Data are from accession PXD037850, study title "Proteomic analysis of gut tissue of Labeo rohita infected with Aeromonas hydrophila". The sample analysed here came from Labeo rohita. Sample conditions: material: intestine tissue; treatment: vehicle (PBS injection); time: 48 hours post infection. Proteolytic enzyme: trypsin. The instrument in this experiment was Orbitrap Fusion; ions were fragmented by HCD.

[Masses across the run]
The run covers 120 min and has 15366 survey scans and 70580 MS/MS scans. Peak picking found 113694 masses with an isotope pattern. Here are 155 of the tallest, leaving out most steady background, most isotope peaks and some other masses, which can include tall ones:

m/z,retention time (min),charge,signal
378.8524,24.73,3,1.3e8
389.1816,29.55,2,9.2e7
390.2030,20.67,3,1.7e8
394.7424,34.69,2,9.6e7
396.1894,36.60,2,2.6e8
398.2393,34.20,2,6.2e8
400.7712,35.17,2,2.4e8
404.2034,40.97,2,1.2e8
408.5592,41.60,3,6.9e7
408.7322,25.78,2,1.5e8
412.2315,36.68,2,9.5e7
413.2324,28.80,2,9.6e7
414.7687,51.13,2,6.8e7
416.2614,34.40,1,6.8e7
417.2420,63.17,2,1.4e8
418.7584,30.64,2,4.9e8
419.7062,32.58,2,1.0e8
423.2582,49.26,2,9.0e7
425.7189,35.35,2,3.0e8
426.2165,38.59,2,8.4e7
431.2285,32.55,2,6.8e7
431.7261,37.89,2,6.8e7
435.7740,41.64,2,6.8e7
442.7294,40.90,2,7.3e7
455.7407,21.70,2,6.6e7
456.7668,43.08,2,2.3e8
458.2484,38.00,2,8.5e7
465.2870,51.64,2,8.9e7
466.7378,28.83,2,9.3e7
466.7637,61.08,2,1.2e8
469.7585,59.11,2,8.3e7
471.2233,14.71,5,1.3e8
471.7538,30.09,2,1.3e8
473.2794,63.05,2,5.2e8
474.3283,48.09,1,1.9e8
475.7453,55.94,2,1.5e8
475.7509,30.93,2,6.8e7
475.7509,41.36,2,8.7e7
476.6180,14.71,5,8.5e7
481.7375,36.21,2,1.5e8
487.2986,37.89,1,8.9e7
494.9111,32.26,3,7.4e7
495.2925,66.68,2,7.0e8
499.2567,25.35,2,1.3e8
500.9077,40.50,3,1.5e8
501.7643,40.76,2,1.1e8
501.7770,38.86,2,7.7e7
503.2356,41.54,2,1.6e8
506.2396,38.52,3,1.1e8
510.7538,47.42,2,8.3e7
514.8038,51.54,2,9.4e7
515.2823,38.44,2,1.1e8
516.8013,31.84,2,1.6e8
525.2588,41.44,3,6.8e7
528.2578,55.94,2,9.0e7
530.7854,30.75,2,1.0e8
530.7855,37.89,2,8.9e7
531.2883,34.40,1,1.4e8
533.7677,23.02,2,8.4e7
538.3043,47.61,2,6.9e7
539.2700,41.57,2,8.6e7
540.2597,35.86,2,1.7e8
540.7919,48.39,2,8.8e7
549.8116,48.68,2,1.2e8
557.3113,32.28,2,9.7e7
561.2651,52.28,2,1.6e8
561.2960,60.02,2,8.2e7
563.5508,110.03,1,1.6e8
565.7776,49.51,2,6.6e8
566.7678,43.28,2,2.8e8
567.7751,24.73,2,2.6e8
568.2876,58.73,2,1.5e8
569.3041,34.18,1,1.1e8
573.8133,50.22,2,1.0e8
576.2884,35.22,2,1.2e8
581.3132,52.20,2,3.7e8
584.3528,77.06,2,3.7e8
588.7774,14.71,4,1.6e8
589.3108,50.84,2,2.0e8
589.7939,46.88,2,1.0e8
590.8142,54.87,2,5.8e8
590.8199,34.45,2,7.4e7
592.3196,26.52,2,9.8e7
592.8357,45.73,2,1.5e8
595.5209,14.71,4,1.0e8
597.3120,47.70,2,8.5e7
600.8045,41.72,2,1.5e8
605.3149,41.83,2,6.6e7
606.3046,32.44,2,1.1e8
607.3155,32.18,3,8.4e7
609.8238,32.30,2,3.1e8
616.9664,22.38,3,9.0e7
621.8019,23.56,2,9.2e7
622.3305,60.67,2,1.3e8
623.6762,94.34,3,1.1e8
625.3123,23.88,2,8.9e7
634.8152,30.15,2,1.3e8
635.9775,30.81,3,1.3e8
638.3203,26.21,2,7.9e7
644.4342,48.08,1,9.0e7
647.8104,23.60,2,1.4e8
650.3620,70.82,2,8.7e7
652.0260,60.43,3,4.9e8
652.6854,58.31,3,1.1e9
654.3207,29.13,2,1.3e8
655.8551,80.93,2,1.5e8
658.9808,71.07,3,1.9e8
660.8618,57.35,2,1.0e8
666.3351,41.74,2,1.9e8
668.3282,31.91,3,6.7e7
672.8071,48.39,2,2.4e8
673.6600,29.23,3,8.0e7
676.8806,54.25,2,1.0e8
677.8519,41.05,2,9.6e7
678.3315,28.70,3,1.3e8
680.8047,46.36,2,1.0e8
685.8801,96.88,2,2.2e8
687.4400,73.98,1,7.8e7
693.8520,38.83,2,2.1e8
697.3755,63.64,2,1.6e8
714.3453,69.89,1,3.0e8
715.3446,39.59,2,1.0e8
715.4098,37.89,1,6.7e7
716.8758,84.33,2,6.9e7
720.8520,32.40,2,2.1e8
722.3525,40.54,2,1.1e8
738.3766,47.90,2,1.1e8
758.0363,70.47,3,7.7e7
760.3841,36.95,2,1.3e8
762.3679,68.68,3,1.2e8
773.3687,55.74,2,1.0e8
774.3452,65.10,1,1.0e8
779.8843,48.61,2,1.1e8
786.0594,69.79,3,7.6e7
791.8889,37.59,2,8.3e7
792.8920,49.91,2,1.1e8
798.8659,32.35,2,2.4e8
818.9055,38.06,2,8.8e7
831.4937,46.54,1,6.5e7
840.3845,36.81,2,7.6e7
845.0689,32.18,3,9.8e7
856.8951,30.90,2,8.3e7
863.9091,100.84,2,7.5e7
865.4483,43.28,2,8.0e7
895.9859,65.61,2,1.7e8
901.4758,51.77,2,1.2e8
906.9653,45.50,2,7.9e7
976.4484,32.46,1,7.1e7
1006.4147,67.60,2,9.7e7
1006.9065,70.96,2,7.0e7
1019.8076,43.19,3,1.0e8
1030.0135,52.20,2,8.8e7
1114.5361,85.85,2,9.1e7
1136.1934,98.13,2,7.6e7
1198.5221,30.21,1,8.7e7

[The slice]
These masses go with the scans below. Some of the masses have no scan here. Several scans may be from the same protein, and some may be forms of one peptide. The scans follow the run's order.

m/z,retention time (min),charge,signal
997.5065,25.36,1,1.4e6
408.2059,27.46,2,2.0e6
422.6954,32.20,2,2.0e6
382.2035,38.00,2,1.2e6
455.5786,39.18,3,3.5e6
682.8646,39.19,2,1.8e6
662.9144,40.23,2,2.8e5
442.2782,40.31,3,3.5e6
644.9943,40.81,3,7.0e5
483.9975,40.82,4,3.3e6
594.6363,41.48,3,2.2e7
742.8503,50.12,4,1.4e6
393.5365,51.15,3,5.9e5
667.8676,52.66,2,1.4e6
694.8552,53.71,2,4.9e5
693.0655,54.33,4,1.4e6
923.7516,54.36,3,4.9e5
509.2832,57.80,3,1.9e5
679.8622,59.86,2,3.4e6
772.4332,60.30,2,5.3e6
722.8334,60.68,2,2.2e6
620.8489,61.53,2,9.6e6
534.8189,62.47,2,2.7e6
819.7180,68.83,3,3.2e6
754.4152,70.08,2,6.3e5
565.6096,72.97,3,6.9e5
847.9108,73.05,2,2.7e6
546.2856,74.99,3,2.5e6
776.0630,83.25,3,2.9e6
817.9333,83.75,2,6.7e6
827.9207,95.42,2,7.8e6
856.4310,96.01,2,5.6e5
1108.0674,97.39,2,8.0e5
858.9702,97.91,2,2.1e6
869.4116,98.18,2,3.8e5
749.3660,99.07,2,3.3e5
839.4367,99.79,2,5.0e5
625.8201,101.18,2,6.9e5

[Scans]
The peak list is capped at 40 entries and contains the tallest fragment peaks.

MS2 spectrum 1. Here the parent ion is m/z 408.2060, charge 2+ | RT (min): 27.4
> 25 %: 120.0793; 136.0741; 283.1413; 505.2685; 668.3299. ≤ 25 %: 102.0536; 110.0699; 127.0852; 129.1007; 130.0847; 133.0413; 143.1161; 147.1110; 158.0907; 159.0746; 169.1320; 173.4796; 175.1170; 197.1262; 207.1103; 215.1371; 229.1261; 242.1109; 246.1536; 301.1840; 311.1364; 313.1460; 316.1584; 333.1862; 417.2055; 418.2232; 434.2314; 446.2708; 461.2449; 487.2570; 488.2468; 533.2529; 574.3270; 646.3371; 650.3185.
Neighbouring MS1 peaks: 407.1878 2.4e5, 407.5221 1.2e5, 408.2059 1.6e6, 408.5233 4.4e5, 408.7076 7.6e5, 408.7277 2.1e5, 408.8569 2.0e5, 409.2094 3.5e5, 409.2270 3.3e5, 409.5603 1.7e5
Peak assignments: 175.1170 = y1 | 246.1536 = y2 | 333.1862 = y3 | 434.2314 = y4 | 505.2685 = y5 | 668.3299 = y6 | 311.1364 = b2 | 158.0907 = y1-NH3 | 229.1261 = y2-NH3 | 316.1584 = y3-NH3 | 417.2055 = y4-NH3 | 487.2570 = y5-H2O | 488.2468 = y5-NH3 | 650.3185 = y6-H2O | 283.1413 = a2 | 159.0746 = internal SA | 120.0793 = immonium F | 136.0741 = immonium Y
Candidate: FYATSAR
Estimated confidence: very high
Source protein: Calreticulin (ROHU_021682, A0A498MZ23)

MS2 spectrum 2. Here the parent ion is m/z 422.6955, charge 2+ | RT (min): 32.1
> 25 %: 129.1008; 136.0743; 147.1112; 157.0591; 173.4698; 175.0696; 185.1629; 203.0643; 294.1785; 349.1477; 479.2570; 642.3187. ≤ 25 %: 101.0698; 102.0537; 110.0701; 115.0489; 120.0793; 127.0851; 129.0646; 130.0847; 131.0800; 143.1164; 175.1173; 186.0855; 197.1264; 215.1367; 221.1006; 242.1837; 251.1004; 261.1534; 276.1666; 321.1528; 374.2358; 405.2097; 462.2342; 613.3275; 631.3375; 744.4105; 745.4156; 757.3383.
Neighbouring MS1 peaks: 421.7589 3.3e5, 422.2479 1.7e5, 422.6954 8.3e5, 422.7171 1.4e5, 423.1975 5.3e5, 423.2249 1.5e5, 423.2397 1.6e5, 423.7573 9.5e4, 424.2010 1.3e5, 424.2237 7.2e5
Peak assignments: 147.1112 = y1 | 294.1785 = y2 | 479.2570 = y4 | 642.3187 = y5 | 757.3383 = y6 | 203.0643 = b2 | 129.1008 = y1-H2O | 130.0847 = y1-NH3 | 276.1666 = y2-H2O | 405.2097 = y3-NH3 | 462.2342 = y4-NH3 | 175.0696 = a2 | 186.0855 = internal GQ | 349.1477 = internal YGQ | 101.0698 = immonium Q | 120.0793 = immonium F | 136.0743 = immonium Y
Candidate: SDYGQFK
Estimated confidence: high
Source protein: Calreticulin (ROHU_021682, A0A498MZ23)

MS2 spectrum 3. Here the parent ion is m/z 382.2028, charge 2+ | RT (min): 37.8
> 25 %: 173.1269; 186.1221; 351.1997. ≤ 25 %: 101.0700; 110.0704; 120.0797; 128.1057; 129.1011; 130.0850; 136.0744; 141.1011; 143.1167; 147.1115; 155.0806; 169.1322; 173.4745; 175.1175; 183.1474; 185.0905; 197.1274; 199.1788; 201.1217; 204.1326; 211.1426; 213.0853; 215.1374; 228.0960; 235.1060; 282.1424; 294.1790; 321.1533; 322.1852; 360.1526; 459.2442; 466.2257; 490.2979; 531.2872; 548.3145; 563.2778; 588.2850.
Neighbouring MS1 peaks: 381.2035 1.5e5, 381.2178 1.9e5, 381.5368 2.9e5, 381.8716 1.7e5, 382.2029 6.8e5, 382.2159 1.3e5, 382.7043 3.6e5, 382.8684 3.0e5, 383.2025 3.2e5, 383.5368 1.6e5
Peak assignments: 147.1115 = y1 | 204.1326 = y2 | 351.1997 = y3 | 466.2257 = y4 | 563.2778 = y5 | 282.1424 = y5^2 | 201.1217 = b2 | 129.1011 = y1-H2O | 130.0850 = y1-NH3 | 186.1221 = y2-H2O | 173.1269 = a2 | 169.1322 = internal VP-CO | 185.0905 = internal PD-CO | 197.1274 = internal VP | 213.0853 = internal PD | 360.1526 = internal PDF | 120.0797 = immonium F
Candidate: TVPDFGK
Estimated confidence: very high
Source protein: Digestive cysteine ase 2-like protein (ROHU_020728, A0A498MW15)

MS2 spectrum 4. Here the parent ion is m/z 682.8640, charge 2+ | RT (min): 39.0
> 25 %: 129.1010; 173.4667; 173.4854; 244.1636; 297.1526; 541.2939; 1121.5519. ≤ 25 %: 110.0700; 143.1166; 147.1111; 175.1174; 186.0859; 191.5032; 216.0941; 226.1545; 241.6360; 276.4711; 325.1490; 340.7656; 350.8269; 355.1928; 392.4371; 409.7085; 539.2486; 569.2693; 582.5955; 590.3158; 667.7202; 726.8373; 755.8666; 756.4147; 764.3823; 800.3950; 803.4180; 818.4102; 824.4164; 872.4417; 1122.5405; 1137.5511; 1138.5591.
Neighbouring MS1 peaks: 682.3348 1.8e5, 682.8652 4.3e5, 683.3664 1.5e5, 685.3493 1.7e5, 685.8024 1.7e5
Peak assignments: 147.1111 = y1 | 244.1636 = y2 | 541.2939 = y5 | 803.4180 = y7 | 1137.5511 = y10 | 569.2693 = y10^2 | 824.4164 = b7 | 1121.5519 = b10 | 129.1010 = y1-H2O | 226.1545 = y2-H2O | 355.1928 = y3-H2O | 1138.5591 = y10 M+1
Candidate: KVGNYYVPAEPK
Estimated confidence: high
Source protein: Large ribosomal subunit protein uL30 (ROHU_033250, A0A498LJU3)

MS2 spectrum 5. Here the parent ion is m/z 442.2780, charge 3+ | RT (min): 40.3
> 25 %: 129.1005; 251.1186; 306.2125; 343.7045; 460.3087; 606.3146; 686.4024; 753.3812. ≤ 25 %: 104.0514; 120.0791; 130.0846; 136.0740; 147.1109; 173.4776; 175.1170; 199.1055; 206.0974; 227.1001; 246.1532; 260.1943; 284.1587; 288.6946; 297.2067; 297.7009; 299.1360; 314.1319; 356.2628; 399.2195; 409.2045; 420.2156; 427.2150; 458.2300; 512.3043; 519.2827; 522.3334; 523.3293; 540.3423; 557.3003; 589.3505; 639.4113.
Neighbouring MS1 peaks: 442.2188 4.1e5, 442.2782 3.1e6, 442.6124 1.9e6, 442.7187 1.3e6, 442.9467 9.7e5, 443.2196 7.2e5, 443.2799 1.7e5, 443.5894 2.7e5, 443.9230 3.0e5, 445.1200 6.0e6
Peak assignments: 147.1109 = y1 | 260.1943 = y2 | 460.3087 = y4 | 589.3505 = y5 | 686.4024 = y6 | 343.7045 = y6^2 | 129.1005 = b2^2 | 356.2628 = b3 | 540.3423 = b5 | 639.4113 = b6 | 130.0846 = y1-NH3 | 522.3334 = b5-H2O | 284.1587 = internal VPS | 314.1319 = internal PES | 427.2150 = internal PESL
Candidate: KKVPSVPESLLK
Estimated confidence: very high
Source protein: Large ribosomal subunit protein uL30 (ROHU_033250, A0A498LJU3)
Further peaks fit a co-eluting peptide: MFSVASSR (2+), giving 175.1170 = y1 | 420.2156 = y4 | 519.2827 = y5 | 606.3146 = y6 | 753.3812 = y7

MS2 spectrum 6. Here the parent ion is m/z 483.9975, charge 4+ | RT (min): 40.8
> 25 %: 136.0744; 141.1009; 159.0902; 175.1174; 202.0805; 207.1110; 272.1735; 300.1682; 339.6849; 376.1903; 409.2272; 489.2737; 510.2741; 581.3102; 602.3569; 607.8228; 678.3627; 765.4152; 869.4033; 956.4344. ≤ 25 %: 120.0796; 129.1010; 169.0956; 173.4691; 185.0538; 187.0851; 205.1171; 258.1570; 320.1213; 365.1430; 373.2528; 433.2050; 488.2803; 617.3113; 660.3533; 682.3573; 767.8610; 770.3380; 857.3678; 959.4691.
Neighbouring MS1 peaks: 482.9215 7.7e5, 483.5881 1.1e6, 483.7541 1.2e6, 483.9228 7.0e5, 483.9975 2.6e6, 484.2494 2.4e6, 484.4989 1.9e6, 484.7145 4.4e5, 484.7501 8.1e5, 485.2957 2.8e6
Peak assignments: 175.1174 = y1 | 409.2272 = y3 | 205.1171 = y3^2 | 510.2741 = y4 | 581.3102 = y5 | 678.3627 = y6 | 339.6849 = y6^2 | 767.8610 = y14^2 | 300.1682 = b2 | 660.3533 = y6-H2O | 272.1735 = a2 | 159.0902 = immonium W
Candidate: LWVTRPEGNDSPATPHR
Estimated confidence: very high
Source protein: Digestive cysteine ase 2-like protein (ROHU_020728, A0A498MW15)

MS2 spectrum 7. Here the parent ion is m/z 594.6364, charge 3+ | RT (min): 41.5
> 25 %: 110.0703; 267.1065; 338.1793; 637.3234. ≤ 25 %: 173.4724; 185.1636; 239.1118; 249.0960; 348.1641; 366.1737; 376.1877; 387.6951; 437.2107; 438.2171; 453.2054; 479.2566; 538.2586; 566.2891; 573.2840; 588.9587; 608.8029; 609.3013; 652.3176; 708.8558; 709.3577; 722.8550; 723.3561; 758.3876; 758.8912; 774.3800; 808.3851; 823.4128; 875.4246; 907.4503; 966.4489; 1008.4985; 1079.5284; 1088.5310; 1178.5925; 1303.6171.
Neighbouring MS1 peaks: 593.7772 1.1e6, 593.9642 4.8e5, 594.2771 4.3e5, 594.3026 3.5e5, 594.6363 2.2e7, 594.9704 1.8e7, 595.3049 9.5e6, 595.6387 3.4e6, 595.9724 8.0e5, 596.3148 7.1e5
Peak assignments: 338.1793 = y2 | 453.2054 = y3 | 637.3234 = y5 | 774.3800 = y6 | 387.6951 = y6^2 | 875.4246 = y7 | 438.2171 = y7^2 | 1088.5310 = y10 | 1303.6171 = y12 | 652.3176 = y12^2 | 708.8558 = y13^2 | 758.3876 = y14^2 | 267.1065 = b2 | 366.1737 = b3 | 479.2566 = b4 | 566.2891 = b5 | 376.1877 = b7^2 | 808.3851 = b8 | 907.4503 = b9 | 1008.4985 = b10 | 573.2840 = b11^2 | 608.8029 = b12^2 | 722.8550 = b14^2 | 249.0960 = b2-H2O | 348.1641 = b3-H2O | 239.1118 = a2 | 588.9587 = p-NH3^3 | 437.2107 = internal HAID | 110.0703 = immonium H | 609.3013 = b12^2 M+1 | 709.3577 = y13^2 M+1 | 723.3561 = b14^2 M+1 | 758.8912 = y14^2 M+1
Candidate: HEVISQGGVTHAIDYR
Estimated confidence: very high
Source protein: Synaptic vesicle membrane VAT-1-like protein (H4Q32_010289, A0ABQ8MUB4)

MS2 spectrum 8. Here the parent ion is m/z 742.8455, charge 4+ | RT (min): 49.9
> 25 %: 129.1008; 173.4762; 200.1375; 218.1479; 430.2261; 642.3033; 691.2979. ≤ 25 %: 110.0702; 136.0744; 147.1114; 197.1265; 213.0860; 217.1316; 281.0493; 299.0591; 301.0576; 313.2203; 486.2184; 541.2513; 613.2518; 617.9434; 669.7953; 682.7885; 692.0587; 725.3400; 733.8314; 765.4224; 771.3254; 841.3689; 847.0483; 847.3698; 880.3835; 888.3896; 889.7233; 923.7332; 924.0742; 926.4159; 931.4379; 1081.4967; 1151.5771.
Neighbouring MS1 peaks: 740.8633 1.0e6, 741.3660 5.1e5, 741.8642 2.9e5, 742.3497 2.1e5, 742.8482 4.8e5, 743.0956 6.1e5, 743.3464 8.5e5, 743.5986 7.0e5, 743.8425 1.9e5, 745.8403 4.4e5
Peak assignments: 147.1114 = y1 | 218.1479 = y2 | 430.2261 = y4 | 642.3033 = y6 | 1081.4967 = y10 | 541.2513 = y10^2 | 926.4159 = y16^2 | 617.9434 = y16^3 | 923.7332 = y24^3 | 200.1375 = b2 | 313.2203 = b3 | 888.3896 = b8 | 880.3835 = b15^2 | 847.0483 = b22^3 | 129.1008 = y1-H2O | 486.2184 = b9-H2O^2 | 771.3254 = internal PEDWDK | 924.0742 = y24^3 M+1
Candidate: AKIDDETDTKPEDWDKPENVPDPDAK
Estimated confidence: high
Source protein: Calreticulin (ROHU_021682, A0A498MZ23)

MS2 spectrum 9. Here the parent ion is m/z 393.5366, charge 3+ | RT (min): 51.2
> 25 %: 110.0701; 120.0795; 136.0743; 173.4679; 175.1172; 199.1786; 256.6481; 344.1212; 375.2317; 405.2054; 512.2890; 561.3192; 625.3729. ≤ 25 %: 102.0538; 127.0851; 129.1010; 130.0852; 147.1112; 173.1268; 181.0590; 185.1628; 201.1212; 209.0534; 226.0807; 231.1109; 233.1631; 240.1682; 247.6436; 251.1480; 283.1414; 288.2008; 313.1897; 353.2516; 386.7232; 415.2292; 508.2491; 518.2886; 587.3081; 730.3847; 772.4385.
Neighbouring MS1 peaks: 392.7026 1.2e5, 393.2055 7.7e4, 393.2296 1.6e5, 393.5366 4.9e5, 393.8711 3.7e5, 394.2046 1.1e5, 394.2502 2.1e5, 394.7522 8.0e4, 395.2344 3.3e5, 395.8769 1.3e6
Peak assignments: 175.1172 = y1 | 288.2008 = y2 | 375.2317 = y3 | 512.2890 = y4 | 256.6481 = y4^2 | 625.3729 = y5 | 313.1897 = y5^2 | 772.4385 = y6 | 386.7232 = y6^2 | 247.6436 = y4-H2O^2 | 226.0807 = b2-H2O | 102.0538 = a1 | 173.1268 = internal SL-CO | 201.1212 = internal SL | 251.1480 = internal IH | 110.0701 = immonium H | 120.0795 = immonium F | 136.0743 = immonium Y
Candidate: ENYFIHSLR
Estimated confidence: very high
Source protein: Digestive cysteine ase 2-like protein (ROHU_020728, A0A498MW15)

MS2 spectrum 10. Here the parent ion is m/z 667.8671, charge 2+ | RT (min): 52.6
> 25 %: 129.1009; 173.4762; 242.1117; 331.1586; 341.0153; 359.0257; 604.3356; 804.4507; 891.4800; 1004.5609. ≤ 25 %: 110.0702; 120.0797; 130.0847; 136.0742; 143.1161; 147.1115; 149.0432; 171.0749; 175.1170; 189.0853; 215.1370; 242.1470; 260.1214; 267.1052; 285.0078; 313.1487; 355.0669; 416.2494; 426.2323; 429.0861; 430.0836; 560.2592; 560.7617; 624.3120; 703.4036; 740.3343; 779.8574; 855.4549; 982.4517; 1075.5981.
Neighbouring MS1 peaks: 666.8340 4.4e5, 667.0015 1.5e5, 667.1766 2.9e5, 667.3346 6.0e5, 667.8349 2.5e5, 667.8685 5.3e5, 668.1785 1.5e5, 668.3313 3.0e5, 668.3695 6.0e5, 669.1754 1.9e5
Peak assignments: 175.1170 = y1 | 604.3356 = y6 | 703.4036 = y7 | 804.4507 = y8 | 891.4800 = y9 | 1004.5609 = y10 | 1075.5981 = y11 | 189.0853 = b2 | 260.1214 = b3 | 331.1586 = b4 | 171.0749 = b2-H2O | 242.1117 = b3-H2O | 313.1487 = b4-H2O | 426.2323 = b5-H2O
Candidate: TSAALSTVGTAISR
Estimated confidence: very high
Source protein: Tumor protein D54 (H4Q32_015889, A0ABQ8LGM6)

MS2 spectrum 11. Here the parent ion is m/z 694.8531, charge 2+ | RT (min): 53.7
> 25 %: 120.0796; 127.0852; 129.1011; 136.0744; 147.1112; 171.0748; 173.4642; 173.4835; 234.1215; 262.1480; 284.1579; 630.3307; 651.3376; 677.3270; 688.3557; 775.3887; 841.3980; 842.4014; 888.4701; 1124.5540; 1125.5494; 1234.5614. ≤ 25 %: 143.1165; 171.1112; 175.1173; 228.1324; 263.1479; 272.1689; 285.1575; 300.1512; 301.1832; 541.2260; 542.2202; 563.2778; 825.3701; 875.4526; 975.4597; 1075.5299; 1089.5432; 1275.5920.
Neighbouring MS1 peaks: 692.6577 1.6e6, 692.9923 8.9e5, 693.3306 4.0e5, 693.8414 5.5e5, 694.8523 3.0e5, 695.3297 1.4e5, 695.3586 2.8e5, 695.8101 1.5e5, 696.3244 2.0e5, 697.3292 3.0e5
Peak assignments: 175.1173 = y1 | 262.1480 = y2 | 688.3557 = y6 | 775.3887 = y7 | 888.4701 = y8 | 1089.5432 = y10 | 171.1112 = b2 | 300.1512 = b3 | 143.1165 = a2
Candidate: LGENSLSPTLDSR
Estimated confidence: very high
Source protein: ubiquitinyl hydrolase 1 (H4Q32_008388, A0ABQ8MD10)

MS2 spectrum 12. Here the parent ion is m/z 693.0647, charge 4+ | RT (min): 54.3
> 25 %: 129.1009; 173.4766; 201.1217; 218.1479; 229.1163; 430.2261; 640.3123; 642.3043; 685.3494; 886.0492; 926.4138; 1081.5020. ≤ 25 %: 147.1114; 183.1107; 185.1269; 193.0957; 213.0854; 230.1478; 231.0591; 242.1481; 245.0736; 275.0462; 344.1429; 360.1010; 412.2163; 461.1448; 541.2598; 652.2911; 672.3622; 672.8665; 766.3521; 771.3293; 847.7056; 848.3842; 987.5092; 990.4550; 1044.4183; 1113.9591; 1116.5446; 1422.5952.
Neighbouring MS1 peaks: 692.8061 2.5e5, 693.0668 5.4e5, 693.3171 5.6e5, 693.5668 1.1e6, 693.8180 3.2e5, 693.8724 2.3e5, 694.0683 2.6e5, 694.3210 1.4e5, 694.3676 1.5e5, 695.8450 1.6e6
Relative to scan 8, this peptide measures about 199.12 Da lighter. Shared peaks include scan 8's y1, y2, y4, y6, y10, y10^2 and y16^2.
Peak assignments: 147.1114 = y1 | 218.1479 = y2 | 430.2261 = y4 | 642.3043 = y6 | 1081.5020 = y10 | 541.2598 = y10^2 | 926.4138 = y16^2 | 990.4550 = y17^2 | 766.3521 = y20^3 | 847.7056 = y22^3 | 886.0492 = y23^3 | 229.1163 = b2 | 344.1429 = b3 | 129.1009 = y1-H2O | 412.2163 = y4-H2O | 201.1217 = a2 | 213.0854 = internal PD | 230.1478 = internal TK | 231.0591 = internal DD | 245.0736 = internal DE | 360.1010 = internal DDE | 461.1448 = internal DDET | 652.2911 = internal PENVPD | 771.3293 = internal PEDWDK
Candidate: IDDETDTKPEDWDKPENVPDPDAK
Estimated confidence: high
Source protein: Calreticulin (ROHU_021682, A0A498MZ23)

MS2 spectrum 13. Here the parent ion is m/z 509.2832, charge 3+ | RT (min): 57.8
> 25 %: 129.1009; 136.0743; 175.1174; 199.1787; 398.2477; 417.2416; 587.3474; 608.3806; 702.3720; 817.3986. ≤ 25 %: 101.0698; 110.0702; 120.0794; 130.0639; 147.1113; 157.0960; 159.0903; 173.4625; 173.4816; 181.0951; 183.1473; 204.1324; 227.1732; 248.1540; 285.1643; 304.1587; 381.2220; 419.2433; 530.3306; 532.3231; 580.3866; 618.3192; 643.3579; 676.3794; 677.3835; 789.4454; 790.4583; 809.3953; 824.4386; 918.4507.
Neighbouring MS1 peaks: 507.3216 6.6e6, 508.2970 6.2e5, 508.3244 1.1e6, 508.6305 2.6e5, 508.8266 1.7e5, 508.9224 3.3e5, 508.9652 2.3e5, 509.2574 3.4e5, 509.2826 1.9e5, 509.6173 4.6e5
Peak assignments: 175.1174 = y1 | 304.1587 = y2 | 417.2416 = y3 | 530.3306 = y4 | 587.3474 = y5 | 702.3720 = y6 | 817.3986 = y7 | 918.4507 = y8 | 285.1643 = b2 | 398.2477 = b3 | 248.1540 = b4^2 | 608.3806 = b5 | 381.2220 = b3-NH3 | 101.0698 = a1 | 580.3866 = a5 | 199.1787 = internal LI-CO | 227.1732 = internal LI
Candidate: QRIPLTDN[Deamidated]GLIER
Estimated confidence: very high
Source protein: Large ribosomal subunit protein uL30 (ROHU_033250, A0A498LJU3)

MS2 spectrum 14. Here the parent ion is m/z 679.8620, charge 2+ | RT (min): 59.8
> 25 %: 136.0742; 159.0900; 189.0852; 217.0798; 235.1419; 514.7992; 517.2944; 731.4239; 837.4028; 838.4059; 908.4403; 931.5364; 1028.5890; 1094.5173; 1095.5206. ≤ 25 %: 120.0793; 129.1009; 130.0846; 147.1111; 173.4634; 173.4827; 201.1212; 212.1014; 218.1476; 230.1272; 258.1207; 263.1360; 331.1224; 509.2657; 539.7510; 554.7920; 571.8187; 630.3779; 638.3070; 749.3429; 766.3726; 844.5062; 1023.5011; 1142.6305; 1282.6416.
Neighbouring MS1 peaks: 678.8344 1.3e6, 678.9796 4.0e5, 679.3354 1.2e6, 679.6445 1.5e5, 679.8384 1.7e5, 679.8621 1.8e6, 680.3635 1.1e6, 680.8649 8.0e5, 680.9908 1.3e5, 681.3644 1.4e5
Peak assignments: 147.1111 = y1 | 218.1476 = y2 | 517.2944 = y5 | 630.3779 = y6 | 731.4239 = y7 | 844.5062 = y8 | 931.5364 = y9 | 1028.5890 = y10 | 514.7992 = y10^2 | 1142.6305 = y11 | 571.8187 = y11^2 | 217.0798 = b2 | 331.1224 = b3 | 129.1009 = y1-H2O | 130.0846 = y1-NH3 | 201.1212 = y2-NH3 | 189.0852 = a2 | 212.1014 = internal NP
Candidate: SENPSLTIGEIAK
Estimated confidence: very high
Source protein: High mobility group protein B2 (H4Q32_015300, A0ABQ8LG36)
Further peaks fit a co-eluting peptide: YVWAAQEGGTFK (2+), giving 263.1360 = b2 | 509.2657 = y5 | 638.3070 = y6 | 837.4028 = y8 | 908.4403 = y9 | 1094.5173 = y10

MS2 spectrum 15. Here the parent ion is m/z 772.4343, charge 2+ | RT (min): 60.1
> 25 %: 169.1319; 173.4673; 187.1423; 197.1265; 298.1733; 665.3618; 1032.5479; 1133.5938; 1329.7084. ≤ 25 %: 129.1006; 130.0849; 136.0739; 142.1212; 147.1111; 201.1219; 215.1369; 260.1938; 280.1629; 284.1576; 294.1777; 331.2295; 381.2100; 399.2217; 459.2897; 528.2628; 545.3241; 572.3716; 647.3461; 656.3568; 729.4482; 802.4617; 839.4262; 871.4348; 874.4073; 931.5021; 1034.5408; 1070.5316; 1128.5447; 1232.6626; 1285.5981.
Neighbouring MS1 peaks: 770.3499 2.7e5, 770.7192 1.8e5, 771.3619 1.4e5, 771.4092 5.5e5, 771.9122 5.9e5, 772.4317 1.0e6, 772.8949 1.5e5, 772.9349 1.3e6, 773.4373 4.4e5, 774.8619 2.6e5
Peak assignments: 147.1111 = y1 | 260.1938 = y2 | 331.2295 = y3 | 459.2897 = y4 | 572.3716 = y5 | 802.4617 = y7 | 931.5021 = y8 | 1032.5479 = y9 | 1133.5938 = y10 | 1232.6626 = y11 | 1329.7084 = y12 | 665.3618 = y12^2 | 215.1369 = b2 | 129.1006 = y1-H2O | 130.0849 = y1-NH3 | 656.3568 = y12-H2O^2 | 197.1265 = b2-H2O | 294.1777 = b3-H2O | 187.1423 = a2 | 201.1219 = internal VT | 280.1629 = internal TPV-H2O | 298.1733 = internal TPV | 399.2217 = internal TPVT | 528.2628 = internal PVTTE
Candidate: ITPVTTETEIQAIK
Estimated confidence: very high
Source protein: Digestive cysteine ase 2-like protein (ROHU_020728, A0A498MW15)

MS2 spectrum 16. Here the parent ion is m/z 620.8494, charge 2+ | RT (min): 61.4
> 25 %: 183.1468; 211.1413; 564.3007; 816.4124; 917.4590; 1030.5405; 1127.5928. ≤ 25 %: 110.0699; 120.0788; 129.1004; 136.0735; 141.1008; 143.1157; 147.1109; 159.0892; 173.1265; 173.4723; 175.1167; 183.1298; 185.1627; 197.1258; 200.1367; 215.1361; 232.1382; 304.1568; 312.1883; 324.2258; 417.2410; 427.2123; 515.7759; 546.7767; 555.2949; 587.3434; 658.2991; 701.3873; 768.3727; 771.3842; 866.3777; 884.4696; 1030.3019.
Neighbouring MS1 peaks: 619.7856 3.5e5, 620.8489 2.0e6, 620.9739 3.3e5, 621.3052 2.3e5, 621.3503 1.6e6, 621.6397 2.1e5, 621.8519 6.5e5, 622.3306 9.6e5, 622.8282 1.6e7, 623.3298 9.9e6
Relative to scan 13, this peptide measures about 285.14 Da lighter. The peaks in common include scan 13's y1, y2, y3 and y5.
Peak assignments: 175.1167 = y1 | 304.1568 = y2 | 417.2410 = y3 | 587.3434 = y5 | 701.3873 = y6 | 816.4124 = y7 | 917.4590 = y8 | 1030.5405 = y9 | 515.7759 = y9^2 | 1127.5928 = y10 | 564.3007 = y10^2 | 211.1413 = b2 | 324.2258 = b3 | 555.2949 = y10-H2O^2 | 183.1468 = a2 | 197.1258 = internal LT-H2O | 215.1361 = internal LT | 312.1883 = internal PLT | 427.2123 = internal PLTD
Candidate: IPLTDNGLIER
Estimated confidence: very high
Source protein: Large ribosomal subunit protein uL30 (ROHU_033250, A0A498LJU3)

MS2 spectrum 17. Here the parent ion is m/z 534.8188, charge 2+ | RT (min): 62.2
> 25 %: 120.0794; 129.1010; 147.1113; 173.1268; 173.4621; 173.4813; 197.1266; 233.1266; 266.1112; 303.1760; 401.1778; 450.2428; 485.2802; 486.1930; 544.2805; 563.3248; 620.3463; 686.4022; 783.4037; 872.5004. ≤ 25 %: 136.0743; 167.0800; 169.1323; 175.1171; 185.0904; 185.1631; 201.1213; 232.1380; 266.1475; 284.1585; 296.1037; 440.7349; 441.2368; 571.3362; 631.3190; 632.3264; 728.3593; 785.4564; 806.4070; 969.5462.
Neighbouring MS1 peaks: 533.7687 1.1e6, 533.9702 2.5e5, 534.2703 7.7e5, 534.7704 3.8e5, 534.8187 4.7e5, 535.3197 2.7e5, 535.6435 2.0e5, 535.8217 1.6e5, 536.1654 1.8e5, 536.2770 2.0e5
Against scan 5, this peptide measures about 256.19 Da lighter. Shared peaks include scan 5's y1 and y6. Shifted by that mass: that scan's b5 to 284.1585 (b3 here).
Peak assignments: 147.1113 = y1 | 686.4022 = y6 | 872.5004 = y8 | 969.5462 = y9 | 485.2802 = y9^2 | 197.1266 = b2 | 284.1585 = b3 | 129.1010 = y1-H2O | 571.3362 = y5-H2O | 266.1475 = b3-H2O | 169.1323 = a2
Candidate: VPSVPESLLK
Estimated confidence: very high
Source protein: Large ribosomal subunit protein uL30 (ROHU_033250, A0A498LJU3)

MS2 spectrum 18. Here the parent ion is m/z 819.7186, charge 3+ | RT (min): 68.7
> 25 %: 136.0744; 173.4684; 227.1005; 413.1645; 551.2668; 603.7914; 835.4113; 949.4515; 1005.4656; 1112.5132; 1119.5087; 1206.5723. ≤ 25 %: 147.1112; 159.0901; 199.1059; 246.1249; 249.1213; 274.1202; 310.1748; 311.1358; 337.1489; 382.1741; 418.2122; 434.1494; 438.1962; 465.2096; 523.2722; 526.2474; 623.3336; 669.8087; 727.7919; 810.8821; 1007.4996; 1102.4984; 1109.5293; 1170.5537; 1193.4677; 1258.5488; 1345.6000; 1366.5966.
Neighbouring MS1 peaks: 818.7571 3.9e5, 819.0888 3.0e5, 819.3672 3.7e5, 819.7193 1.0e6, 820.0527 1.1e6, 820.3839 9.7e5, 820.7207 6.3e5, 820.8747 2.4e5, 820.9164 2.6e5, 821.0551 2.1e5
Peak assignments: 147.1112 = y1 | 310.1748 = y2 | 623.3336 = y5 | 835.4113 = y7 | 418.2122 = y7^2 | 949.4515 = y8 | 1112.5132 = y9 | 669.8087 = y11^2 | 551.2668 = b5 | 1005.4656 = b9 | 1119.5087 = b10 | 1345.6000 = b12 | 523.2722 = a5 | 199.1059 = internal PE-CO | 227.1005 = internal PE | 413.1645 = internal PDAE | 526.2474 = internal PDAEI | 136.0744 = immonium Y | 159.0901 = immonium W
Candidate: GAWVHPEIDNPEYNPDAEIYK
Estimated confidence: high
Source protein: Calreticulin (ROHU_021682, A0A498MZ23)

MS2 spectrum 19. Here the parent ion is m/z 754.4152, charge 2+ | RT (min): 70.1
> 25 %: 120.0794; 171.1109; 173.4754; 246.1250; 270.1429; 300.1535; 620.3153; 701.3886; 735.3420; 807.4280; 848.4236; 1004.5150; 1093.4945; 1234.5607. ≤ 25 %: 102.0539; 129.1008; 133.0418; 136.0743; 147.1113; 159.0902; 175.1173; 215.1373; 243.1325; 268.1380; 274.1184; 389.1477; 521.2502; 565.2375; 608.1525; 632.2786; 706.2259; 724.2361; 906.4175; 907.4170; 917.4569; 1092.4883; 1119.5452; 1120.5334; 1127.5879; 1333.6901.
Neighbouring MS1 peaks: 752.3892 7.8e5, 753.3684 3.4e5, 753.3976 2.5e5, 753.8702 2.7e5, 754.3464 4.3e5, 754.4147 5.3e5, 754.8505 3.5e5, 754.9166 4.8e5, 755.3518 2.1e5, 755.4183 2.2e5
Compared with scan 16, the neutral mass is about 267.13 Da heavier. Recurring here: scan 16's y1, y6, y8 and y10.
Peak assignments: 175.1173 = y1 | 701.3886 = y6 | 917.4569 = y8 | 1127.5879 = y10 | 268.1380 = b2 | 807.4280 = b7 | 1333.6901 = b12 | 102.0539 = immonium E
Candidate: [Gln->pyro-Glu]-QRIPLTDNGLIER
Estimated confidence: high
Source protein: Large ribosomal subunit protein uL30 (ROHU_033250, A0A498LJU3)
Further peaks fit a co-eluting peptide: C[Carbamidomethyl]LDDGVLDVSVC[Carbamidomethyl]R (2+), giving 274.1184 = b2 | 389.1477 = b3 | 620.3153 = y5 | 735.3420 = y6 | 848.4236 = y7 | 1004.5150 = y9 | 1234.5607 = y11

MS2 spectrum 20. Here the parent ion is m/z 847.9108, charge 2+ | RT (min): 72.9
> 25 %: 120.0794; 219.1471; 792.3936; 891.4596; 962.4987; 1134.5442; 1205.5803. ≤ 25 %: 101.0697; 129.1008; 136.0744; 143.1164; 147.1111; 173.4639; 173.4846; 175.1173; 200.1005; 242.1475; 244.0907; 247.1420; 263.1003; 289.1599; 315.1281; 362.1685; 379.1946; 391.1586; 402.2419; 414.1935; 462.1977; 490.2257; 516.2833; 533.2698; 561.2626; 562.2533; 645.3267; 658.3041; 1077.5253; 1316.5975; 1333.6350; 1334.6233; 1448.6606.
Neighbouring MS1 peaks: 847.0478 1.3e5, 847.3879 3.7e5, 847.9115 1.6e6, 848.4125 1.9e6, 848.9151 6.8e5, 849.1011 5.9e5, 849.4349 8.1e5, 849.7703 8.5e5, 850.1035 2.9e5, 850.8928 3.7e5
Peak assignments: 175.1173 = y1 | 289.1599 = y2 | 402.2419 = y3 | 516.2833 = y4 | 645.3267 = y5 | 792.3936 = y6 | 891.4596 = y7 | 962.4987 = y8 | 1077.5253 = y9 | 1134.5442 = y10 | 1205.5803 = y11 | 1333.6350 = y12 | 1448.6606 = y13 | 247.1420 = b2 | 362.1685 = b3 | 490.2257 = b4 | 561.2626 = b5 | 219.1471 = a2 | 533.2698 = a5 | 200.1005 = internal QA | 244.0907 = internal DQ | 263.1003 = internal FD | 315.1281 = internal DQA | 391.1586 = internal FDQ | 462.1977 = internal FDQA | 101.0697 = immonium Q | 120.0794 = immonium F
Candidate: VFDQAGDAVFENINR
Estimated confidence: very high
Source protein: Complex III subunit 9 (H4Q32_019711, A0ABQ8LMI2)

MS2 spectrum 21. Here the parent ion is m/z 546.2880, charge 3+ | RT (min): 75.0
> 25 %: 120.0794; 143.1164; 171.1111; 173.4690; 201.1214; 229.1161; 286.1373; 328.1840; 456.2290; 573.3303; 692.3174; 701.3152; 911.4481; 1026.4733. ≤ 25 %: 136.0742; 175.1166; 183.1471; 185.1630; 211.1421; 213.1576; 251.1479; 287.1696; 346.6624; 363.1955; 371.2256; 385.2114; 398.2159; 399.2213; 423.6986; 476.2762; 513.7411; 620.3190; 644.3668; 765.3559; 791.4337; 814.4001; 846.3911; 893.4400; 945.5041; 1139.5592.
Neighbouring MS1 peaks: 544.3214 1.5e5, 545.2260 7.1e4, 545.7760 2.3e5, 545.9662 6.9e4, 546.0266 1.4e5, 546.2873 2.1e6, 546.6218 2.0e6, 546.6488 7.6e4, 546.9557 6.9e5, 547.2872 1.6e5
Peak assignments: 701.3152 = y7 | 814.4001 = y8 | 911.4481 = y9 | 456.2290 = y9^2 | 1026.4733 = y10 | 513.7411 = y10^2 | 1139.5592 = y11 | 171.1111 = b1 | 286.1373 = b2 | 399.2213 = b3 | 893.4400 = y9-H2O | 143.1164 = a1 | 371.2256 = a3 | 183.1471 = internal PL-CO | 185.1630 = internal IV-CO | 201.1214 = internal DI-CO | 211.1421 = internal PL | 213.1576 = internal IV | 229.1161 = internal DI | 328.1840 = internal DIV
Candidate: [Carbamidomethyl]-LDIVLDPLGGSDTHK
Estimated confidence: high
Source protein: Synaptic vesicle membrane VAT-1-like protein (H4Q32_010289, A0ABQ8MUB4)

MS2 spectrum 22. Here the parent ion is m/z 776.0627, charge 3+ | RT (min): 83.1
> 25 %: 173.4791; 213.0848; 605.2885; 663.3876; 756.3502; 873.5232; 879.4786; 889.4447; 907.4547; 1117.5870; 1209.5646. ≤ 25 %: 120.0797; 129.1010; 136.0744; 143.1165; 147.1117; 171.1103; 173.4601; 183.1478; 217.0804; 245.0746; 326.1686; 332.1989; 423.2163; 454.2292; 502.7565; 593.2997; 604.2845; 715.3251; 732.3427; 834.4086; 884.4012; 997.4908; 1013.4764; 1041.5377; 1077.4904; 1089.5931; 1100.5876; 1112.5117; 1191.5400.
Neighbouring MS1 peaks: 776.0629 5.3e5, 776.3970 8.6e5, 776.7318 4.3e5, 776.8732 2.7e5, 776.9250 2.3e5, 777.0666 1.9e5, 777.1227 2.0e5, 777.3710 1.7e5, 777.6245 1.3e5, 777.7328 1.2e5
Peak assignments: 147.1117 = y1 | 423.2163 = y3 | 756.3502 = y6 | 884.4012 = y7 | 997.4908 = y8 | 1112.5117 = y9 | 1209.5646 = y10 | 605.2885 = y10^2 | 1041.5377 = y18^2 | 245.0746 = b2 | 907.4547 = b8 | 454.2292 = b8^2 | 502.7565 = b9^2 | 1117.5870 = b10 | 129.1010 = y1-H2O | 1191.5400 = y10-H2O | 593.2997 = b5-H2O | 889.4447 = b8-H2O | 217.0804 = a2 | 1089.5931 = a10 | 213.0848 = internal DP | 326.1686 = internal DPI | 663.3876 = internal PIRPQA | 120.0797 = immonium F
Candidate: EDPIRPQAPLPDLQGFEFEK
Estimated confidence: very high
Source protein: Digestive cysteine ase 2-like protein (ROHU_020728, A0A498MW15)

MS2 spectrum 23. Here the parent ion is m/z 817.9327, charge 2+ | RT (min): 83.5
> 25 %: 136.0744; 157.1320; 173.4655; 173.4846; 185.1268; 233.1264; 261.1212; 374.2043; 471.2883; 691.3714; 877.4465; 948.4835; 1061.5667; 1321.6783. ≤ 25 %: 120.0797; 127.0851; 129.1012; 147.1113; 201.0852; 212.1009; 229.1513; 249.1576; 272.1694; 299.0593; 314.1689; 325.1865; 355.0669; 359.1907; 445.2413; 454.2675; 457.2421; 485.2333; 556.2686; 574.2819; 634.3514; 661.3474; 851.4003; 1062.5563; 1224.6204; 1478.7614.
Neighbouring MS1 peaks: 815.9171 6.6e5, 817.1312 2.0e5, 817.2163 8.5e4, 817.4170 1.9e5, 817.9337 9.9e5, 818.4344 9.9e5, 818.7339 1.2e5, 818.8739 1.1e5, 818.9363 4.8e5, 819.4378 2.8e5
Peak assignments: 147.1113 = y1 | 471.2883 = y4 | 634.3514 = y5 | 691.3714 = y6 | 877.4465 = y7 | 948.4835 = y8 | 1061.5667 = y9 | 1224.6204 = y10 | 1321.6783 = y11 | 661.3474 = y11^2 | 185.1268 = b2 | 314.1689 = b3 | 574.2819 = b5 | 129.1012 = y1-H2O | 454.2675 = y4-NH3 | 556.2686 = b5-H2O | 157.1320 = a2 | 201.0852 = internal AE | 212.1009 = internal PN | 233.1264 = internal PY-CO | 261.1212 = internal PY | 325.1865 = internal PNL | 374.2043 = internal PYI | 445.2413 = internal PYIA | 136.0744 = immonium Y
Candidate: IAEPYIAWGYPNLK
Estimated confidence: very high
Source protein: Large ribosomal subunit protein uL30 (ROHU_033250, A0A498LJU3)

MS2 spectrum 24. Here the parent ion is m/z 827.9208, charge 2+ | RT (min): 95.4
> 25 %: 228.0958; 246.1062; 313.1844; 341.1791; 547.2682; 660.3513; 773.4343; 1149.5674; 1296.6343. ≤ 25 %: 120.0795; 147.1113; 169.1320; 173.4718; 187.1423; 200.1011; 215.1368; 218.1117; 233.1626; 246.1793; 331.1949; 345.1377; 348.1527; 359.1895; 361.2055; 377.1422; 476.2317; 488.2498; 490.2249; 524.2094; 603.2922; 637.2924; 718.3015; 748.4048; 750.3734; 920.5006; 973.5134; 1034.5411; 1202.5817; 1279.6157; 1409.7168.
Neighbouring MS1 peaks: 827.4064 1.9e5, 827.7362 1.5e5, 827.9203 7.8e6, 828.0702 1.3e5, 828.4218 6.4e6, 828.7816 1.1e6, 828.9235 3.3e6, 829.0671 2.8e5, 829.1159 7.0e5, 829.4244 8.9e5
Peak assignments: 147.1113 = y1 | 246.1793 = y2 | 361.2055 = y3 | 476.2317 = y4 | 547.2682 = y5 | 660.3513 = y6 | 773.4343 = y7 | 920.5006 = y8 | 1034.5411 = y9 | 1149.5674 = y10 | 1296.6343 = y11 | 1409.7168 = y12 | 246.1062 = b3 | 359.1895 = b4 | 1279.6157 = y11-NH3 | 228.0958 = b3-H2O | 341.1791 = b4-H2O | 488.2498 = b5-H2O | 718.3015 = b7-NH3 | 218.1117 = a3 | 331.1949 = a4 | 187.1423 = internal TI-CO | 215.1368 = internal TI | 377.1422 = internal FDN | 490.2249 = internal IFDN | 524.2094 = internal FDNF | 120.0795 = immonium F
Candidate: SGTIFDNFLIADDVK
Estimated confidence: very high
Source protein: Calreticulin (ROHU_021682, A0A498MZ23)

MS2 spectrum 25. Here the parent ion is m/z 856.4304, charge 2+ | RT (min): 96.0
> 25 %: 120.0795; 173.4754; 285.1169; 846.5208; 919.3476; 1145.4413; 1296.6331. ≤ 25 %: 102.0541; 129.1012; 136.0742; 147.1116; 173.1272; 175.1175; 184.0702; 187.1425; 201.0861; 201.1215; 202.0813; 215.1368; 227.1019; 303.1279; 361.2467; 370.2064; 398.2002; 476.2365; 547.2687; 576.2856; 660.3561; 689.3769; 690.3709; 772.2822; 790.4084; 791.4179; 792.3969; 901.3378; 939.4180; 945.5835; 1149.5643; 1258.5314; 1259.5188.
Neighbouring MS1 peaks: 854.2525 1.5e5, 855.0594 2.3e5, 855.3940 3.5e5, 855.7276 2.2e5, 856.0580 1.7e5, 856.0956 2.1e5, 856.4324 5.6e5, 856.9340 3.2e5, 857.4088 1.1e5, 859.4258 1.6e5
Relative to scan 24, this peptide measures about 57.02 Da heavier. Recurring here: scan 24's y1, y4, y5, y6, y10 and y11. Moved by the same mass: that scan's b3 to 303.1279.
Peak assignments: 147.1116 = y1 | 476.2365 = y4 | 547.2687 = y5 | 660.3561 = y6 | 1149.5643 = y10 | 1296.6331 = y11 | 202.0813 = b2 | 303.1279 = b3 | 939.4180 = b8 | 129.1012 = y1-H2O | 184.0702 = b2-H2O | 285.1169 = b3-H2O | 398.2002 = b4-H2O | 120.0795 = immonium F
Candidate: [Carbamidomethyl]-SGTIFDNFLIADDVK
Estimated confidence: moderate
Source protein: Calreticulin (ROHU_021682, A0A498MZ23), if the peptide is right

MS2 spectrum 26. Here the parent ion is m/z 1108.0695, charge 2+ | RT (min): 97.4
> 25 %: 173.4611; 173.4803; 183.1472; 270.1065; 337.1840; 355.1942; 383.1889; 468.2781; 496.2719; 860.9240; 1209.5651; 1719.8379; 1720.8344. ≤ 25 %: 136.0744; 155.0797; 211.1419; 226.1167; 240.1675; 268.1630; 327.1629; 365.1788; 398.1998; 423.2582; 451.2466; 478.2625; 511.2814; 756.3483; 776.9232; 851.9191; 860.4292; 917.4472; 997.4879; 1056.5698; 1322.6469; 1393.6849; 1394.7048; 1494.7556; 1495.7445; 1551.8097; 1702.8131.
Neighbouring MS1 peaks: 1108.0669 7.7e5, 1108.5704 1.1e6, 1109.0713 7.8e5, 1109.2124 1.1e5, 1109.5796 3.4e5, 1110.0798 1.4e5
Peak assignments: 756.3483 = y6 | 997.4879 = y8 | 1209.5651 = y10 | 1322.6469 = y11 | 1393.6849 = y12 | 1719.8379 = y15 | 860.4292 = y15^2 | 270.1065 = b3 | 383.1889 = b4 | 496.2719 = b5 | 1702.8131 = y15-NH3 | 365.1788 = b4-H2O | 478.2625 = b5-H2O | 355.1942 = a4 | 468.2781 = a5 | 155.0797 = internal GP | 183.1472 = internal PI-CO | 211.1419 = internal PI | 226.1167 = internal PQ | 268.1630 = internal GPI | 327.1629 = internal PQT | 398.1998 = internal PQTA | 511.2814 = internal PQTAL | 860.9240 = y15^2 M+1 | 1720.8344 = y15 M+1
Candidate: DGPILPQTALPDLQGFEFEK
Estimated confidence: high
Source protein: Digestive cysteine ase 2-like protein (ROHU_020728, A0A498MW15)

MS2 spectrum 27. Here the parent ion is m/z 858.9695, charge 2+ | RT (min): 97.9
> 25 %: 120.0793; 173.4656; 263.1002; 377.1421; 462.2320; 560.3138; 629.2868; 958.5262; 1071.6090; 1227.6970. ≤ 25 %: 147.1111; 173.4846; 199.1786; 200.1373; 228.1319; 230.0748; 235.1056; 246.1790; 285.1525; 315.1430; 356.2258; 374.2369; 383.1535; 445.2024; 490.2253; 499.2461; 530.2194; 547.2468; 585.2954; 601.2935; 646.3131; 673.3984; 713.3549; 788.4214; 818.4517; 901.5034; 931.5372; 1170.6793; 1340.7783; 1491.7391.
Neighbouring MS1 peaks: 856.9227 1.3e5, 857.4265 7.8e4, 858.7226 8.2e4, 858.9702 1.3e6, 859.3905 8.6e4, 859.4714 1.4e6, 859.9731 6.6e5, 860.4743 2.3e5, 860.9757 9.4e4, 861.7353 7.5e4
Peak assignments: 147.1111 = y1 | 246.1790 = y2 | 374.2369 = y3 | 560.3138 = y4 | 673.3984 = y5 | 788.4214 = y6 | 901.5034 = y7 | 958.5262 = y8 | 1071.6090 = y9 | 1170.6793 = y10 | 1227.6970 = y11 | 1340.7783 = y12 | 263.1002 = b2 | 377.1421 = b3 | 490.2253 = b4 | 547.2468 = b5 | 646.3131 = b6 | 356.2258 = y3-H2O | 530.2194 = b5-NH3 | 629.2868 = b6-NH3 | 235.1056 = a2 | 462.2320 = a4 | 200.1373 = internal NI-CO | 228.1319 = internal NI | 230.0748 = internal DN | 285.1525 = internal NIG | 315.1430 = internal WQ | 120.0793 = immonium F
Candidate: FDNIGVIGLDLWQVK
Estimated confidence: very high
Source protein: Calreticulin (ROHU_021682, A0A498MZ23)

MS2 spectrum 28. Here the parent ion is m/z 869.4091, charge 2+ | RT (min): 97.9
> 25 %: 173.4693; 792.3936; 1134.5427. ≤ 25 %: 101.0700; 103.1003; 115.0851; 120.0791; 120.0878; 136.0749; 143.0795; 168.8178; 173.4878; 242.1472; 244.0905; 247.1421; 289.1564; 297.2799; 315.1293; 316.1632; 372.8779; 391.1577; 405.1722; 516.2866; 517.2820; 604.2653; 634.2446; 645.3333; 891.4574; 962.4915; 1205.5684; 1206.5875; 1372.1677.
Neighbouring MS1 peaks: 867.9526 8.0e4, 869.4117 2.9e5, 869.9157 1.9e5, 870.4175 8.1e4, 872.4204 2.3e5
Against scan 20, the neutral mass is about 43.00 Da heavier. The peaks in common include that scan's y2, y4, y5, y6, y7, y8, y10 and y11. Shifted by that mass: that scan's b3 to 405.1722, b5 to 604.2653.
Peak assignments: 289.1564 = y2 | 516.2866 = y4 | 645.3333 = y5 | 792.3936 = y6 | 891.4574 = y7 | 962.4915 = y8 | 1134.5427 = y10 | 1205.5684 = y11 | 143.0795 = b1 | 405.1722 = b3 | 604.2653 = b5 | 115.0851 = a1 | 244.0905 = internal DQ | 247.1421 = internal VF | 391.1577 = internal FDQ | 101.0700 = immonium Q | 120.0791 = immonium F
Candidate: [Carbamyl]-VFDQAGDAVFENINR
Estimated confidence: moderate
Source protein: Complex III subunit 9 (H4Q32_019711, A0ABQ8LMI2), if the peptide is right

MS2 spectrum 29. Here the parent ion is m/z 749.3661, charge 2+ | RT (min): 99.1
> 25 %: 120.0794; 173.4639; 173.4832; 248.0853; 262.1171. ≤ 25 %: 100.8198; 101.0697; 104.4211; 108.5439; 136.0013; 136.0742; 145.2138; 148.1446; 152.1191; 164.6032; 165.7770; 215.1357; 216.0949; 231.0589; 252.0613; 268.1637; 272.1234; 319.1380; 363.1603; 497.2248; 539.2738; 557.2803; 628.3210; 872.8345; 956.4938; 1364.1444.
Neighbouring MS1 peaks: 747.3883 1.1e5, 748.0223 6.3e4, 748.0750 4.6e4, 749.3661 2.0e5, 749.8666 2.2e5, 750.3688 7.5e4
Peak assignments: 248.0853 = y2 | 215.1357 = b2 | 628.3210 = b7 | 956.4938 = b10 | 231.0589 = y2-NH3 | 268.1637 = b3-H2O | 539.2738 = b6-H2O | 272.1234 = internal AAE | 120.0794 = immonium F
Candidate: LTAAAEAITNFFND
Estimated confidence: high
Source protein: Interferon-induced GTP-binding protein Mx2 (H4Q32_018436, A0ABQ8LFB1)

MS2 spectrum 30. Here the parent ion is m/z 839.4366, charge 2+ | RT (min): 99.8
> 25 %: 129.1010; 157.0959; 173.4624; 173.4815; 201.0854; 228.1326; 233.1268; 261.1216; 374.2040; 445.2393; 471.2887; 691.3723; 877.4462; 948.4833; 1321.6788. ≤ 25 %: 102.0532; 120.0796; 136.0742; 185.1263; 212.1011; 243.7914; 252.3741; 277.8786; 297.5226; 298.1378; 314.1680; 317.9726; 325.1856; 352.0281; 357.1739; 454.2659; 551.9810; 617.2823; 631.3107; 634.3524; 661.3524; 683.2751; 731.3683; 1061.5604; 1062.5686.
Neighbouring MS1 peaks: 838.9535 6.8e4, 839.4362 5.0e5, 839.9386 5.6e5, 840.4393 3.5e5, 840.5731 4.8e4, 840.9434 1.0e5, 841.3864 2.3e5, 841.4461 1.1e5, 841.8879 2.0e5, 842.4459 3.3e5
Compared with scan 23, this peptide measures about 43.01 Da heavier. The peaks in common include that scan's y4, y5, y6, y7, y8, y9, y11 and y11^2. Shifted by that mass: scan 23's b2 to 228.1326, b3 to 357.1739, b5 to 617.2823.
Peak assignments: 471.2887 = y4 | 634.3524 = y5 | 691.3723 = y6 | 877.4462 = y7 | 948.4833 = y8 | 1061.5604 = y9 | 1321.6788 = y11 | 661.3524 = y11^2 | 157.0959 = b1 | 228.1326 = b2 | 357.1739 = b3 | 617.2823 = b5 | 454.2659 = y4-NH3 | 129.1010 = a1 | 185.1263 = internal IA | 201.0854 = internal AE | 212.1011 = internal PN | 233.1268 = internal PY-CO | 261.1216 = internal PY | 298.1378 = internal AEP | 325.1856 = internal PNL | 374.2040 = internal PYI | 445.2393 = internal PYIA | 102.0532 = immonium E | 136.0742 = immonium Y
Candidate: [Carbamyl]-IAEPYIAWGYPNLK
Estimated confidence: high
Source protein: Large ribosomal subunit protein uL30 (ROHU_033250, A0A498LJU3)

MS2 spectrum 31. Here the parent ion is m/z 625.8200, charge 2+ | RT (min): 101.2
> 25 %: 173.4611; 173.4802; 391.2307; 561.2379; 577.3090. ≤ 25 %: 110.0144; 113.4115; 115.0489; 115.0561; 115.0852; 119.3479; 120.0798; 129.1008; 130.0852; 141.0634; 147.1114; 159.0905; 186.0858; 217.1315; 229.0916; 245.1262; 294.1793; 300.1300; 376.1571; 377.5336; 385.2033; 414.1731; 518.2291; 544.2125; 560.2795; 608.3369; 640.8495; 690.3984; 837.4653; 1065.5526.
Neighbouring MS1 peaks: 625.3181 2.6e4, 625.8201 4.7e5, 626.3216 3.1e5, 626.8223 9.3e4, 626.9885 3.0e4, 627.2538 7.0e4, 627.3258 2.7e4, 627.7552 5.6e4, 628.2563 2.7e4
Peak assignments: 147.1114 = y1 | 294.1793 = y2 | 391.2307 = y3 | 577.3090 = y4 | 690.3984 = y5 | 837.4653 = y6 | 1065.5526 = y8 | 115.0489 = b1 | 186.0858 = b2 | 300.1300 = b3 | 414.1731 = b4 | 561.2379 = b5 | 129.1008 = y1-H2O | 130.0852 = y1-NH3 | 560.2795 = y4-NH3 | 544.2125 = b5-NH3 | 217.1315 = internal PF-CO | 229.0916 = internal NN | 245.1262 = internal PF | 376.1571 = internal NNF | 120.0798 = immonium F | 159.0905 = immonium W
Candidate: [Carbamyl]-AANNFLWPFK
Estimated confidence: high
Source protein: Large ribosomal subunit protein uL30 (ROHU_033250, A0A498LJU3)

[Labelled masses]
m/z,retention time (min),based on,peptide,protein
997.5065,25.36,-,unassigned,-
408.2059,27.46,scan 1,FYATSAR,Calreticulin (A0A498MZ23)
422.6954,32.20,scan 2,SDYGQFK,Calreticulin (A0A498MZ23)
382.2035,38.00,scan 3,TVPDFGK,Digestive cysteine ase 2-like protein (A0A498MW15)
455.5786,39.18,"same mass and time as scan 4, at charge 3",KVGNYYVPAEPK,Large ribosomal subunit protein uL30 (A0A498LJU3)
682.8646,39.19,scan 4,KVGNYYVPAEPK,Large ribosomal subunit protein uL30 (A0A498LJU3)
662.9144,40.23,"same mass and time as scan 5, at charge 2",KKVPSVPESLLK,Large ribosomal subunit protein uL30 (A0A498LJU3)
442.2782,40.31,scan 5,KKVPSVPESLLK,Large ribosomal subunit protein uL30 (A0A498LJU3)
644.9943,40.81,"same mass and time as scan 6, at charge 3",LWVTRPEGNDSPATPHR,Digestive cysteine ase 2-like protein (A0A498MW15)
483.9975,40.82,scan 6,LWVTRPEGNDSPATPHR,Digestive cysteine ase 2-like protein (A0A498MW15)
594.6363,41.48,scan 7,HEVISQGGVTHAIDYR,Synaptic vesicle membrane VAT-1-like protein (A0ABQ8MUB4)
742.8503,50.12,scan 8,AKIDDETDTKPEDWDKPENVPDPDAK,Calreticulin (A0A498MZ23)
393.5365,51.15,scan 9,ENYFIHSLR,Digestive cysteine ase 2-like protein (A0A498MW15)
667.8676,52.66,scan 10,TSAALSTVGTAISR,Tumor protein D54 (A0ABQ8LGM6)
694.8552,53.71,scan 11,LGENSLSPTLDSR,ubiquitinyl hydrolase 1 (A0ABQ8MD10)
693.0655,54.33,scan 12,IDDETDTKPEDWDKPENVPDPDAK,Calreticulin (A0A498MZ23)
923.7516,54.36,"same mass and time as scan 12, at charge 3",IDDETDTKPEDWDKPENVPDPDAK,Calreticulin (A0A498MZ23)
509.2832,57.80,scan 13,QRIPLTDN[Deamidated]GLIER,Large ribosomal subunit protein uL30 (A0A498LJU3)
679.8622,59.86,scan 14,SENPSLTIGEIAK,High mobility group protein B2 (A0ABQ8LG36)
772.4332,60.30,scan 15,ITPVTTETEIQAIK,Digestive cysteine ase 2-like protein (A0A498MW15)
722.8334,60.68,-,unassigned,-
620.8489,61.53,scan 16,IPLTDNGLIER,Large ribosomal subunit protein uL30 (A0A498LJU3)
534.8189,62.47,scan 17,VPSVPESLLK,Large ribosomal subunit protein uL30 (A0A498LJU3)
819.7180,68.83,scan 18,GAWVHPEIDNPEYNPDAEIYK,Calreticulin (A0A498MZ23)
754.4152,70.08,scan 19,[Gln->pyro-Glu]-QRIPLTDNGLIER,Large ribosomal subunit protein uL30 (A0A498LJU3)
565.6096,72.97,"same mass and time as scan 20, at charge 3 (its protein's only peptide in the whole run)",VFDQAGDAVFENINR,Complex III subunit 9 (A0ABQ8LMI2) (rests on one peptide)
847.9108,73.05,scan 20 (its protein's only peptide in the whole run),VFDQAGDAVFENINR,Complex III subunit 9 (A0ABQ8LMI2) (rests on one peptide)
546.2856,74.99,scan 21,[Carbamidomethyl]-LDIVLDPLGGSDTHK,Synaptic vesicle membrane VAT-1-like protein (A0ABQ8MUB4)
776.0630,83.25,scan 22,EDPIRPQAPLPDLQGFEFEK,Digestive cysteine ase 2-like protein (A0A498MW15)
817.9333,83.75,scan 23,IAEPYIAWGYPNLK,Large ribosomal subunit protein uL30 (A0A498LJU3)
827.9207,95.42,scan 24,SGTIFDNFLIADDVK,Calreticulin (A0A498MZ23)
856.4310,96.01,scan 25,[Carbamidomethyl]-SGTIFDNFLIADDVK (uncertain),"Calreticulin (A0A498MZ23), if the peptide is right"
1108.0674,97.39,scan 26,DGPILPQTALPDLQGFEFEK,Digestive cysteine ase 2-like protein (A0A498MW15)
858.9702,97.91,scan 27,FDNIGVIGLDLWQVK,Calreticulin (A0A498MZ23)
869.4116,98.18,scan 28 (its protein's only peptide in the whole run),[Carbamyl]-VFDQAGDAVFENINR (uncertain),"Complex III subunit 9 (A0ABQ8LMI2), if the peptide is right (rests on one peptide)"
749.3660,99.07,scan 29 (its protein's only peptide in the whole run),LTAAAEAITNFFND,Interferon-induced GTP-binding protein Mx2 (A0ABQ8LFB1) (rests on one peptide)
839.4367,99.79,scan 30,[Carbamyl]-IAEPYIAWGYPNLK,Large ribosomal subunit protein uL30 (A0A498LJU3)
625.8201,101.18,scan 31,[Carbamyl]-AANNFLWPFK,Large ribosomal subunit protein uL30 (A0A498LJU3)

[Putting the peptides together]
- Scans 1, 2, 8, 12, 18, 24 and 27: 7 peptides of Calreticulin (ROHU_021682, A0A498MZ23). These scans cover residues 46-52, 76-82, 225-250 and 289-339 of its 1143 residues. Scan 25 may belong here too.
- Scans 3, 6, 9, 15, 22 and 26: 6 peptides of Digestive cysteine ase 2-like protein (ROHU_020728, A0A498MW15). These scans cover residues 286-292, 348-361, 370-389, 416-432, 527-535 and 1408-1427 of its 1846 residues.
- Scans 4, 5, 13, 16, 17, 19, 23, 30 and 31: 7 peptides of Large ribosomal subunit protein uL30 (ROHU_033250, A0A498LJU3). These scans cover residues 7-18, 75-86, 133-146, 163-175 and 201-210 of its 246 residues.
- Scans 7 and 21: 2 peptides of Synaptic vesicle membrane VAT-1-like protein (H4Q32_010289, A0ABQ8MUB4). These scans cover residues 46-61 and 64-78 of its 324 residues.